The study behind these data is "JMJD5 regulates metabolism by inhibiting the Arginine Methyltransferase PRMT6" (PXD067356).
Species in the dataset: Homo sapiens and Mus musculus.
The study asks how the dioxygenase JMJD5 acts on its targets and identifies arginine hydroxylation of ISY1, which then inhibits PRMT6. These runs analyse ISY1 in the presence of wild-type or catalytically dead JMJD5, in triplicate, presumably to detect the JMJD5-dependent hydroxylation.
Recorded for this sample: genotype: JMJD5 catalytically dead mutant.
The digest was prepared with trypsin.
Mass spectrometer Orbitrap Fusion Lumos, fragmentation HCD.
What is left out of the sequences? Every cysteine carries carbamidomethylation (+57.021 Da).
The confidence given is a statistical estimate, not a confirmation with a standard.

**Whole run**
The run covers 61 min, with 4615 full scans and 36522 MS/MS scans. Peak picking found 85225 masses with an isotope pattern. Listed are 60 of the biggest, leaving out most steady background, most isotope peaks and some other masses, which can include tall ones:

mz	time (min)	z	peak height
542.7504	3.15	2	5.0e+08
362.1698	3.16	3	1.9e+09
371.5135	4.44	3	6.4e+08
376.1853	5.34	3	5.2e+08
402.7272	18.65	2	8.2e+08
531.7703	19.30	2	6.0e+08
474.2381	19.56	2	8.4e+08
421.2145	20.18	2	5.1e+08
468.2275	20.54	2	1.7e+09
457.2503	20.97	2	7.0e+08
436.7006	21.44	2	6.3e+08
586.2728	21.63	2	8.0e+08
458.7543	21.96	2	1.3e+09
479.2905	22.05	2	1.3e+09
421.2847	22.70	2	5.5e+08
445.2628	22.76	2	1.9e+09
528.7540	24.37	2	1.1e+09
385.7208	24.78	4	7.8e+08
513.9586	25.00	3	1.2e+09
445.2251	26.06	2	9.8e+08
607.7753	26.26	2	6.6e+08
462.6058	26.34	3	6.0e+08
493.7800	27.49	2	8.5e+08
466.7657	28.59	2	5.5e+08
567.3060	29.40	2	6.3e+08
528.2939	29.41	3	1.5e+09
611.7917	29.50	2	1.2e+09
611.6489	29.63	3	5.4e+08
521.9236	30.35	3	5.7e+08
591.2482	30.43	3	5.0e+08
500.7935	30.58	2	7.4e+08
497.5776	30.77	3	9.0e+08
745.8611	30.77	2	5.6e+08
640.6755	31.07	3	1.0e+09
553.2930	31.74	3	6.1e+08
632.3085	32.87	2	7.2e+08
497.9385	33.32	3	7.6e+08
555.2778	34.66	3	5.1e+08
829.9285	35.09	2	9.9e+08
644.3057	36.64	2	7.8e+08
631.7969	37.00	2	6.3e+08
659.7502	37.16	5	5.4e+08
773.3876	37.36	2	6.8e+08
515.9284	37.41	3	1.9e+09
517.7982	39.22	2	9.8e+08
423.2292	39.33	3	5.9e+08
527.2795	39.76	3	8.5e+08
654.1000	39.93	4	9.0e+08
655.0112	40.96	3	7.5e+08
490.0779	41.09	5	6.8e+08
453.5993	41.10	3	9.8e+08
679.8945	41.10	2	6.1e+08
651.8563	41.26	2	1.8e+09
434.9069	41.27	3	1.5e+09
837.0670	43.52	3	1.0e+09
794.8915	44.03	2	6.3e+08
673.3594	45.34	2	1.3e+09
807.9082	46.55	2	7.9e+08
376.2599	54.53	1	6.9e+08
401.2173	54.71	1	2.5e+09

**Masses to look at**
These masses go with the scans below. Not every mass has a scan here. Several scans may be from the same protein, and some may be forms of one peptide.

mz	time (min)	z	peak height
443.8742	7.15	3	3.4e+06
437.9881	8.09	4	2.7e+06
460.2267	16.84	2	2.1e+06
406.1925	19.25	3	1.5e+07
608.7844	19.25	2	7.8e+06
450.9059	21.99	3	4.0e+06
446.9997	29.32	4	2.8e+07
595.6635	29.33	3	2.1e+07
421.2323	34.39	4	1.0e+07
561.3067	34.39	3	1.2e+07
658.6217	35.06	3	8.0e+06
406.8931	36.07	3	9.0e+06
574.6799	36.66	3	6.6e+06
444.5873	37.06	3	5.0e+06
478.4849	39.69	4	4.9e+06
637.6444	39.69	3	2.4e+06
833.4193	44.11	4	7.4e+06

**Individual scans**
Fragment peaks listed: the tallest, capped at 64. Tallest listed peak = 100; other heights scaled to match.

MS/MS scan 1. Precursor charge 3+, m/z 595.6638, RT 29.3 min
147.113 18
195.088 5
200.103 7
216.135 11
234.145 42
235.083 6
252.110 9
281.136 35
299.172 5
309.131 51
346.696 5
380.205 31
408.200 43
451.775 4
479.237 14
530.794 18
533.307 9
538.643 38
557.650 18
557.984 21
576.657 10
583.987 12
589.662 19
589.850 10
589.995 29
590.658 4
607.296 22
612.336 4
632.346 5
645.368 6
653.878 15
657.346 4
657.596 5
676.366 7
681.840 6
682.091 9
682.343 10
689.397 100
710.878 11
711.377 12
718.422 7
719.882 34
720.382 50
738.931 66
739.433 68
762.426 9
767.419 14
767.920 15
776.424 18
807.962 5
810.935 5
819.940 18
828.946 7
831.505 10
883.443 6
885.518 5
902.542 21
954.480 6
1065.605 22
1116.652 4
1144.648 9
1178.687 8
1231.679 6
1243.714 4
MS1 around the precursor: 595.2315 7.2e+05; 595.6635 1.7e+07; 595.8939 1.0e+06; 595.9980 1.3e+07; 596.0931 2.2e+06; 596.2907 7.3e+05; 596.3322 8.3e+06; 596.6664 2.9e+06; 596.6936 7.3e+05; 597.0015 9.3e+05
Suggested sequence: GGGHVAQIYAIRQSISK
How sure: almost certain, 99%
Fragment matches:
| m/z | ion |
|---|---|
| 147.113 | y1 |
| 195.088 | internal GH |
| 200.103 | internal AQ |
| 216.135 | y2-H2O |
| 234.145 | y2 |
| 252.110 | internal GGH |
| 281.136 | a4 |
| 299.172 | internal VAQ |
| 309.131 | b4 |
| 380.205 | a5 |
| 408.200 | b5 |
| 451.775 | y8²⁺ |
| 479.237 | b6 |
| 533.307 | y9²⁺ |
| 538.643 | y14³⁺ |
| 557.650 | y15³⁺ |
| 557.984 | y15³⁺ 13C |
| 576.657 | y16³⁺ |
| 589.662 | p-H2O³⁺ |
| 589.850 | y10²⁺ |
| 589.995 | p-NH3³⁺ |
| 607.296 | b7 |
| 612.336 | b12²⁺ |
| 645.368 | y11-NH3²⁺ |
| 653.878 | y11²⁺ |
| 676.366 | b13²⁺ |
| 689.397 | y12²⁺ |
| 710.878 | b14-H2O²⁺ |
| 711.377 | b14-H2O²⁺ 13C |
| 718.422 | y6 |
| 719.882 | b14²⁺ |
| 720.382 | b8 |
| 738.931 | y13²⁺ |
| 739.433 | y13²⁺ 13C |
| 767.419 | b15-H2O²⁺ |
| 767.920 | b15-H2O²⁺ 13C |
| 776.424 | b15²⁺ |
| 810.935 | b16-H2O²⁺ |
| 819.940 | b16²⁺ |
| 831.505 | y7 |
| 883.443 | b9 |
| 885.518 | y8-NH3 |
| 902.542 | y8 |
| 954.480 | b10 |
| 1065.605 | y9 |
| 1178.687 | y10 |

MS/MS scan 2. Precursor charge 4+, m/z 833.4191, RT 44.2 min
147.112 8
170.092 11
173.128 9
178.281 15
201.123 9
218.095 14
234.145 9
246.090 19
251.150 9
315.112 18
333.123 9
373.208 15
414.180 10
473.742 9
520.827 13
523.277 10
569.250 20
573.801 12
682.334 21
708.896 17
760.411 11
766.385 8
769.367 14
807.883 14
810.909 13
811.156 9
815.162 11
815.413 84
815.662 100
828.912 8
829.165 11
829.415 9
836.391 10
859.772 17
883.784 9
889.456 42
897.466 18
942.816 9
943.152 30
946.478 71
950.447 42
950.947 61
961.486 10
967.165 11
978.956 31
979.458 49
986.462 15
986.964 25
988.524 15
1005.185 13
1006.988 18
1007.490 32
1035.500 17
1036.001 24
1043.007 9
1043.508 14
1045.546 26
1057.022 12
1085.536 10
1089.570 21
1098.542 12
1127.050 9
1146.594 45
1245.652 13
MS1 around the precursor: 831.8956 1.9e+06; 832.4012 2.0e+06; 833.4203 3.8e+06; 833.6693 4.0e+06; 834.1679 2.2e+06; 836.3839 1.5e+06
Suggested sequence: NMSVHLSP(+15.99)CFRDVQIGDIVTVGECRPLSK
How sure: almost certain, 99%
Fragment matches:
| m/z | ion |
|---|---|
| 147.112 | y1 |
| 218.095 | a2 |
| 234.145 | y2 |
| 246.090 | b2 |
| 315.112 | b3-H2O |
| 333.123 | b3 |
| 414.180 | b4-H2O |
| 473.742 | y8²⁺ |
| 523.277 | y9²⁺ |
| 569.250 | b5 |
| 573.801 | y10²⁺ |
| 682.334 | b6 |
| 760.411 | y6 |
| 769.367 | b7 |
| 828.912 | p-H2O⁴⁺ |
| 829.165 | p-NH3⁴⁺ |
| 829.415 | p-NH3⁴⁺ 13C |
| 883.784 | y23³⁺ |
| 889.456 | y7 |
| 946.478 | y8 |
| 967.165 | y25³⁺ |
| 1045.546 | y9 |
| 1146.594 | y10 |
| 1245.652 | y11 |

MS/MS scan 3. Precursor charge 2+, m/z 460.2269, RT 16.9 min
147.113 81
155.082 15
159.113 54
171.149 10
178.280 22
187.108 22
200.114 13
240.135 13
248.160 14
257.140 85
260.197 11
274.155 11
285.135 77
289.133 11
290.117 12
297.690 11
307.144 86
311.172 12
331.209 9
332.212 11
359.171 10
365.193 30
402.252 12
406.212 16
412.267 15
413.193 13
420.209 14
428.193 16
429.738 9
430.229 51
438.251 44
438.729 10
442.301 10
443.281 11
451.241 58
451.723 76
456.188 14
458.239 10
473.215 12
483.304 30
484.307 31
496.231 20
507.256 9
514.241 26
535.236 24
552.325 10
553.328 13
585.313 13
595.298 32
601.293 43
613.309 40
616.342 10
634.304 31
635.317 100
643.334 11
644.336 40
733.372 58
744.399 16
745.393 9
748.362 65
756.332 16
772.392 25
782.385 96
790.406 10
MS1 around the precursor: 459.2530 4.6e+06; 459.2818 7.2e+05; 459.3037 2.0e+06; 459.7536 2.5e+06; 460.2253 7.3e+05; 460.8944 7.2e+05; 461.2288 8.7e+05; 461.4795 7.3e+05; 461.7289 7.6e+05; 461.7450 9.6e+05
Suggested sequence: HFGATVCK
How sure: almost certain, 99%
Fragment matches:
| m/z | ion |
|---|---|
| 147.113 | y1 |
| 257.140 | a2 |
| 285.135 | b2 |
| 289.133 | y2-H2O |
| 290.117 | y2-NH3 |
| 307.144 | y2 |
| 406.212 | y3 |
| 413.193 | b4 |
| 496.231 | b5-H2O |
| 507.256 | y4 |
| 514.241 | b5 |
| 585.313 | a6 |
| 595.298 | b6-H2O |
| 613.309 | b6 |
| 635.317 | y6 |
| 782.385 | y7 |

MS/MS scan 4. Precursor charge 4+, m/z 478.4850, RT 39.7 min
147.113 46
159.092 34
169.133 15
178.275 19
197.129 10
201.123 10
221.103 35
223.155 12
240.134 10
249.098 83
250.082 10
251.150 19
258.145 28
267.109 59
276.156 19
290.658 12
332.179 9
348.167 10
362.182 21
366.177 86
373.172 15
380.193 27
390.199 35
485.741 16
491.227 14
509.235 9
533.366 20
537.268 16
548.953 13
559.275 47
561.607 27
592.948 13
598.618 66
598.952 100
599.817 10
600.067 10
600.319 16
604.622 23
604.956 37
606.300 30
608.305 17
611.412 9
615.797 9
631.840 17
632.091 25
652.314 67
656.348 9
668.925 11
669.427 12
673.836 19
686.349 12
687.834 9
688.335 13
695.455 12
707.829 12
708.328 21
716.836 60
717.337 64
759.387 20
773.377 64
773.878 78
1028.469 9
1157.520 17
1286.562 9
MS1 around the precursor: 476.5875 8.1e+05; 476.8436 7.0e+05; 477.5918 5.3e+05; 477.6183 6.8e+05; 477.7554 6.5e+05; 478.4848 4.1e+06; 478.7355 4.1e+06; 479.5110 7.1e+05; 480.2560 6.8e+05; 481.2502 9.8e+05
Suggested sequence: VEHIEWFRNYFNEK
How sure: almost certain, 99%
Fragment matches:
| m/z | ion |
|---|---|
| 147.113 | y1 |
| 159.092 | imm W |
| 201.123 | a2 |
| 223.155 | internal HI-CO |
| 240.134 | b4²⁺ |
| 249.098 | internal EH-H2O |
| 251.150 | internal HI |
| 258.145 | y2-H2O |
| 267.109 | internal EH |
| 276.156 | y2 |
| 348.167 | b3-H2O |
| 362.182 | internal EHI-H2O |
| 366.177 | b3 |
| 373.172 | y3-NH3 |
| 380.193 | internal EHI |
| 390.199 | y3 |
| 485.741 | y7²⁺ |
| 509.235 | internal EHIE |
| 537.268 | y4 |
| 559.275 | y8²⁺ |
| 561.607 | y12³⁺ |
| 604.622 | y13³⁺ |
| 604.956 | y13³⁺ 13C |
| 606.300 | b9²⁺ |
| 608.305 | b5 |
| 652.314 | y9²⁺ |
| 687.834 | b10²⁺ |
| 688.335 | b10²⁺ 13C |
| 707.829 | y10-H2O²⁺ |
| 708.328 | y10-NH3²⁺ |
| 716.836 | y10²⁺ |
| 717.337 | y10²⁺ 13C |
| 773.377 | y11²⁺ |
| 773.878 | y11²⁺ 13C |

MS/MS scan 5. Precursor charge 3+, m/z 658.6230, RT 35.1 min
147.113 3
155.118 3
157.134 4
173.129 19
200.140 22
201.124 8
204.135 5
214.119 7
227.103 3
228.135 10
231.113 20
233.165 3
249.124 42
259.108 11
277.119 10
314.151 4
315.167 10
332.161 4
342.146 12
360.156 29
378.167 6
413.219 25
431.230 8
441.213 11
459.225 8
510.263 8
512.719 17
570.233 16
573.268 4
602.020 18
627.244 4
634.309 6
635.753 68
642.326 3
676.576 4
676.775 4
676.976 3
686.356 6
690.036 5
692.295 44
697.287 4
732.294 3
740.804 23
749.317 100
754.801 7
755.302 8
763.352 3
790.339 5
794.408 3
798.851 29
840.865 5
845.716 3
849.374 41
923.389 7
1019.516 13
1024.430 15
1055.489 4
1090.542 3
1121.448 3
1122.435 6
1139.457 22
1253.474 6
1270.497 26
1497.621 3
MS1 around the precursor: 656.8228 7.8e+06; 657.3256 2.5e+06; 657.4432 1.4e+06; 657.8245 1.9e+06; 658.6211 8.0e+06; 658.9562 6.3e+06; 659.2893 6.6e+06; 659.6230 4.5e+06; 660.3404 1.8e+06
Suggested sequence: EFTVNIMDTCERCNGK
How sure: almost certain, 99%
Fragment matches:
| m/z | ion |
|---|---|
| 147.113 | y1 |
| 173.129 | internal TV-CO |
| 200.140 | internal NI-CO |
| 201.124 | internal TV |
| 204.135 | y2 |
| 214.119 | internal VN |
| 228.135 | internal NI |
| 249.124 | a2 |
| 259.108 | b2-H2O |
| 277.119 | b2 |
| 315.167 | internal TVN |
| 360.156 | b3-H2O |
| 378.167 | b3 |
| 459.225 | b4-H2O |
| 512.719 | y8²⁺ |
| 570.233 | y9²⁺ |
| 573.268 | b5-H2O |
| 627.244 | y10-NH3²⁺ |
| 634.309 | y5 |
| 635.753 | y10²⁺ |
| 686.356 | b6-H2O |
| 692.295 | y11²⁺ |
| 740.804 | y12-NH3²⁺ |
| 749.317 | y12²⁺ |
| 763.352 | y6 |
| 790.339 | y13-NH3²⁺ |
| 798.851 | y13²⁺ |
| 840.865 | y14-NH3²⁺ |
| 849.374 | y14²⁺ |
| 923.389 | y7 |
| 1024.430 | y8 |
| 1121.448 | y9-H2O |
| 1122.435 | y9-NH3 |
| 1139.457 | y9 |
| 1253.474 | y10-NH3 |
| 1270.497 | y10 |
| 1497.621 | y12 |

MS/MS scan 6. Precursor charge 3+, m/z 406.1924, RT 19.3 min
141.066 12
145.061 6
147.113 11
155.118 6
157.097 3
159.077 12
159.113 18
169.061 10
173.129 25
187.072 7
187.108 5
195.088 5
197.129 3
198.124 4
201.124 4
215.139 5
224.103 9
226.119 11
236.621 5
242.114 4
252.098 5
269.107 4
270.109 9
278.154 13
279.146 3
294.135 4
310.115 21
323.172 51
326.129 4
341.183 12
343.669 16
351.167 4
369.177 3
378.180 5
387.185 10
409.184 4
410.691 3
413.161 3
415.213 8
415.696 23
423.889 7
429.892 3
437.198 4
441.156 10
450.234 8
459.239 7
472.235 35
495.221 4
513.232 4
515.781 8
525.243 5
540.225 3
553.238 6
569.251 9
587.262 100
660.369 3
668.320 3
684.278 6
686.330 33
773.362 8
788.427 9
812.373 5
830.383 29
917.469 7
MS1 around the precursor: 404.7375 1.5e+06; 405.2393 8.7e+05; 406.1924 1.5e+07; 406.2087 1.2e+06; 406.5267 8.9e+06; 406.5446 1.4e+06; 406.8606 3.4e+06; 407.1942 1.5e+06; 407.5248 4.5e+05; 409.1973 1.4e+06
Suggested sequence: EGTVGSVDGHMK
How sure: almost certain, 99%
Fragment matches:
| m/z | ion |
|---|---|
| 145.061 | internal GS |
| 147.113 | y1 |
| 157.097 | internal VG |
| 159.077 | a2 |
| 159.113 | internal SV-CO |
| 169.061 | b2-H2O |
| 173.129 | internal TV-CO |
| 187.072 | b2 |
| 187.108 | internal SV |
| 195.088 | internal GH |
| 201.124 | internal TV |
| 236.621 | y4²⁺ |
| 269.107 | internal HM |
| 270.109 | b3-H2O |
| 278.154 | y2 |
| 294.135 | y5²⁺ |
| 310.115 | internal DGH |
| 326.129 | internal GHM |
| 343.669 | y6²⁺ |
| 369.177 | b4-H2O |
| 378.180 | y7-H2O²⁺ |
| 387.185 | b4 |
| 409.184 | internal VDGH |
| 415.213 | y3 |
| 415.696 | y8²⁺ |
| 441.156 | internal DGHM |
| 472.235 | y4 |
| 513.232 | b6-H2O |
| 569.251 | y5-H2O |
| 587.262 | y5 |
| 668.320 | y6-H2O |
| 686.330 | y6 |
| 773.362 | y7 |
| 812.373 | y8-H2O |
| 830.383 | y8 |

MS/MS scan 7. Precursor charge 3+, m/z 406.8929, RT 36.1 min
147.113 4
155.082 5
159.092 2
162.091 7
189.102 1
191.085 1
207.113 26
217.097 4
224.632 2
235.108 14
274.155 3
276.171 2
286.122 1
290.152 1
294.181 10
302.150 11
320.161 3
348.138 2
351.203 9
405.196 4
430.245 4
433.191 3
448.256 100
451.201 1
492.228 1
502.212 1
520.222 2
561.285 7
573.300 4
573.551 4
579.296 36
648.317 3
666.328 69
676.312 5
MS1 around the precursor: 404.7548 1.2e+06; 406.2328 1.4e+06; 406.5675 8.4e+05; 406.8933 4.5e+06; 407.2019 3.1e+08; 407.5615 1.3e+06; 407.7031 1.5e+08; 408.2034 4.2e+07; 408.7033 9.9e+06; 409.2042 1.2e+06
Suggested sequence: unknown
Several fragments fit a peptide of similar m/z: FSMPGFK, charge 2, m/z 407.20; its peaks: y1 147.113, b2 235.108, y2 294.181, y3 351.203, y4 448.256, b5 520.222, y5 579.296, y6 666.328

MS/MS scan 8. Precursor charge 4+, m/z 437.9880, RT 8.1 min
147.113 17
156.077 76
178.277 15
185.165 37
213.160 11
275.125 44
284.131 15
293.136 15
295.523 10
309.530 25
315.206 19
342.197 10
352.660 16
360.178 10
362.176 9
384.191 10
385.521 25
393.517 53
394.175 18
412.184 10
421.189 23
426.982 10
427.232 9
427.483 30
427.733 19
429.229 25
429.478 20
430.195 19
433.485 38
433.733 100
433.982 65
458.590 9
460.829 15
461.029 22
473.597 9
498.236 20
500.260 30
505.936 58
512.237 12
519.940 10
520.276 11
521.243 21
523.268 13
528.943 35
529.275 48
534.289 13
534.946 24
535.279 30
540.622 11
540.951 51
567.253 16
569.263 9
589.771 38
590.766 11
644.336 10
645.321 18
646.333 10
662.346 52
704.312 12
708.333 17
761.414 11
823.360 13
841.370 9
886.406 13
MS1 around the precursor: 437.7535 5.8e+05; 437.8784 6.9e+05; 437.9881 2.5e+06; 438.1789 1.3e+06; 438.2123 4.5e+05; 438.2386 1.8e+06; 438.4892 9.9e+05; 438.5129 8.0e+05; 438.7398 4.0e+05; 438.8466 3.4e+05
Suggested sequence: unidentified

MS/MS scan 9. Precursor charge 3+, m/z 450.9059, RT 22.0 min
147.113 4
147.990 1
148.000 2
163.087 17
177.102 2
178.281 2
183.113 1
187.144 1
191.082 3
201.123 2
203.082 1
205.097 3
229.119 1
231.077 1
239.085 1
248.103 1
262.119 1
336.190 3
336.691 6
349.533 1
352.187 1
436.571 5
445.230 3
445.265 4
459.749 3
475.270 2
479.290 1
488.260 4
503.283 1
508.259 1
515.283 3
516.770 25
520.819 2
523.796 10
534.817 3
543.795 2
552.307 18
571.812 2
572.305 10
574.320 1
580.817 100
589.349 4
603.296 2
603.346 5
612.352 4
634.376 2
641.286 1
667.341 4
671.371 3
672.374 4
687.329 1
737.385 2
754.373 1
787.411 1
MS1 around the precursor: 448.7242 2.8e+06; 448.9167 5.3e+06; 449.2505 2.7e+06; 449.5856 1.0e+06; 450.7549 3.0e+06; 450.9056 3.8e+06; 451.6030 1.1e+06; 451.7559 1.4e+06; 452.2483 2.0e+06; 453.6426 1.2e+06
Suggested sequence: (+43.01)-FGGPGARARYQK
How sure: about even, 40%
Fragment matches:
| m/z | ion |
|---|---|
| 147.113 | y1 |
| 163.087 | a1 |
| 191.082 | b1 |
| 248.103 | b2 |
| 349.533 | y9³⁺ |
| 445.230 | p-NH3³⁺ |
| 475.270 | y8²⁺ |
| 515.283 | y9-NH3²⁺ |
| 523.796 | y9²⁺ |
| 543.795 | y10-NH3²⁺ |
| 552.307 | y10²⁺ |
| 572.305 | y11-NH3²⁺ |
| 580.817 | y11²⁺ |

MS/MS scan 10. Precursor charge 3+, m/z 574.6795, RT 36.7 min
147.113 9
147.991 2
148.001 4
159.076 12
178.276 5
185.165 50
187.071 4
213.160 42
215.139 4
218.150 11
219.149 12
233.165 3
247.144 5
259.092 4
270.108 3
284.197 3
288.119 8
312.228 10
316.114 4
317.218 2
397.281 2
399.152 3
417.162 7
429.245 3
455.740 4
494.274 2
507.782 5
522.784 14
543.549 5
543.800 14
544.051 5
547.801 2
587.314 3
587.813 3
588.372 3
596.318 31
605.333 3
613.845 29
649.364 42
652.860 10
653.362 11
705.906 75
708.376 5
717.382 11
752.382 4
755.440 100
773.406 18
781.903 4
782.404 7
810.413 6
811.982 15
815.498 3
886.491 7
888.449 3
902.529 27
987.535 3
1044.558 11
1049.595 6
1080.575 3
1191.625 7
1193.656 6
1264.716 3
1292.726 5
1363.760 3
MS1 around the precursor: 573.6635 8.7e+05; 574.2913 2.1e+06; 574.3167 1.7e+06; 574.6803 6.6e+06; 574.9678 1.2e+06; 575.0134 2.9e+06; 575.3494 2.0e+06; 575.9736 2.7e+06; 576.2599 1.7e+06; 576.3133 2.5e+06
Suggested sequence: VLVLAPTRELANQVAK
How sure: almost certain, 99%
Fragment matches:
| m/z | ion |
|---|---|
| 147.113 | y1 |
| 185.165 | a2 |
| 213.160 | b2 |
| 218.150 | y2 |
| 284.197 | internal VLA |
| 312.228 | b3 |
| 317.218 | y3 |
| 397.281 | internal LVLA |
| 605.333 | y11-NH3²⁺ |
| 613.845 | y11²⁺ |
| 649.364 | y12²⁺ |
| 705.906 | y13²⁺ |
| 755.440 | y14²⁺ |
| 811.982 | y15²⁺ |
Probably mixed in: TGEEIFGTIGMRPNAK, charge 3, m/z 574.29; its peaks: b2 159.076, b3 288.119, b4 417.162, y4 429.245, y7 773.406, y8 886.491, y9 987.535, y10 1044.558, y11 1191.625

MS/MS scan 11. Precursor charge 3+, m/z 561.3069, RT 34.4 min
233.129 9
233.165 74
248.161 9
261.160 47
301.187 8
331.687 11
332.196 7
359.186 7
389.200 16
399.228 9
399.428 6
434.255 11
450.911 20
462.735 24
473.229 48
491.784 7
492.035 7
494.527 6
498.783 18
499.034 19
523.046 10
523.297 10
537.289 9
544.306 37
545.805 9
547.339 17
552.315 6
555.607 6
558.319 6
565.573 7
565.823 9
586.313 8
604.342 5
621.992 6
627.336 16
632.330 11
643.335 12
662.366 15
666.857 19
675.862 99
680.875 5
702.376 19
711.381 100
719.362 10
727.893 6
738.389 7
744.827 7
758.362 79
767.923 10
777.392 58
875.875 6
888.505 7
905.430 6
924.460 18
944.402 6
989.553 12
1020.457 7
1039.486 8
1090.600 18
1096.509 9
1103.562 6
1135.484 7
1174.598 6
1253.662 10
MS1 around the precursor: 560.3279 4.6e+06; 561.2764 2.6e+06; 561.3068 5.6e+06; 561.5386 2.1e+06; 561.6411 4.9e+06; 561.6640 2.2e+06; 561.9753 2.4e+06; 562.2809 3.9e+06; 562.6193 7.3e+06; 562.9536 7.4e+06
Suggested sequence: FLAPYTTFSRIHTK
How sure: almost certain, 99%
Fragment matches:
| m/z | ion |
|---|---|
| 233.165 | a2 |
| 248.161 | y2 |
| 261.160 | b2 |
| 332.196 | b3 |
| 450.911 | y11³⁺ |
| 537.289 | y9-NH3²⁺ |
| 545.805 | y9²⁺ |
| 627.336 | y10²⁺ |
| 666.857 | y11-H2O²⁺ |
| 675.862 | y11²⁺ |
| 702.376 | y12-H2O²⁺ |
| 711.381 | y12²⁺ |
| 767.923 | y13²⁺ |
| 888.505 | y7 |
| 989.553 | y8 |
| 1090.600 | y9 |
| 1253.662 | y10 |

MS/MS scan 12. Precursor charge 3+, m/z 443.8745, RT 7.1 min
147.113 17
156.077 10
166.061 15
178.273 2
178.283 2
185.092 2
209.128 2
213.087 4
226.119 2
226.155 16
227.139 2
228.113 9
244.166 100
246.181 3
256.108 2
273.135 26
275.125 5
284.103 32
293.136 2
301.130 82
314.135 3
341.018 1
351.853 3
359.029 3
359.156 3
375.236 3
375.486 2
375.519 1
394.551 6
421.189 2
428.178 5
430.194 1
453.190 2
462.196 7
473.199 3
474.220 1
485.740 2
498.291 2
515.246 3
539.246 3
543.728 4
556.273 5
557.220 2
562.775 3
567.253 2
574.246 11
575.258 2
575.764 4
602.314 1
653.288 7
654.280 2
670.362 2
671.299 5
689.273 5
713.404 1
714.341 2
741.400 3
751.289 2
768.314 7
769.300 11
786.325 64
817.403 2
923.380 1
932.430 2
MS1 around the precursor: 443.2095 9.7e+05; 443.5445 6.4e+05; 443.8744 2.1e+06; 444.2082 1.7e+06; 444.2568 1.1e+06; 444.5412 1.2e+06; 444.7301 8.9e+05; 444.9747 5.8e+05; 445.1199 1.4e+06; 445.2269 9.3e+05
Suggested sequence: YHPDTNKDDPK
How sure: almost certain, 99%
Fragment matches:
| m/z | ion |
|---|---|
| 147.113 | y1 |
| 185.092 | internal PD-CO |
| 213.087 | internal PD |
| 226.155 | y2-H2O |
| 227.139 | y2-NH3 |
| 244.166 | y2 |
| 273.135 | a2 |
| 301.130 | b2 |
| 314.135 | internal PDT |
| 359.156 | internal KDD |
| 428.178 | internal PDTN |
| 473.199 | internal NKDD |
| 474.220 | y4 |
| 515.246 | y9²⁺ |
| 543.728 | b9²⁺ |
| 556.273 | internal PDTNK |
| 575.258 | y10-NH3²⁺ |
| 602.314 | y5 |
| 671.299 | internal PDTNKD |
| 817.403 | y7 |
| 932.430 | y8 |

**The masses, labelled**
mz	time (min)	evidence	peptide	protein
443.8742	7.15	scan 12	YHPDTNKDDPK	DNAJA3
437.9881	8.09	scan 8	no label	-
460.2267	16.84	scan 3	HFGATVCK	ESCO2
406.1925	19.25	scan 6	EGTVGSVDGHMK	POLR3F
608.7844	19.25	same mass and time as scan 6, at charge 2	EGTVGSVDGHMK	POLR3F
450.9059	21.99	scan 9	(+43.01)-FGGPGARARYQK (only a guess)	RPS16, if the peptide is right
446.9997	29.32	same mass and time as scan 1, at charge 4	GGGHVAQIYAIRQSISK	RPS16
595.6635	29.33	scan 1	GGGHVAQIYAIRQSISK	RPS16
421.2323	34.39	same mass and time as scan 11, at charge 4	FLAPYTTFSRIHTK	PAAF1
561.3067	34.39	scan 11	FLAPYTTFSRIHTK	PAAF1
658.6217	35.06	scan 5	EFTVNIMDTCERCNGK	DNAJA3
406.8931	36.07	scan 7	no label	-
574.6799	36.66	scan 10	VLVLAPTRELANQVAK	DDX50
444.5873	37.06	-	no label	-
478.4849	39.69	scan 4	VEHIEWFRNYFNEK	MRPS31
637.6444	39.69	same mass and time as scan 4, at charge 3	VEHIEWFRNYFNEK	MRPS31
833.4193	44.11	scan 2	NMSVHLSP(+15.99)CFRDVQIGDIVTVGECRPLSK	RPS11

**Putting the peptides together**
- Scans 5 and 12: 2 peptides of DnaJ homolog subfamily A member 3, mitochondrial (DNAJA3, Q96EY1). These scans cover residues 120-130 and 227-242 of its 480 residues.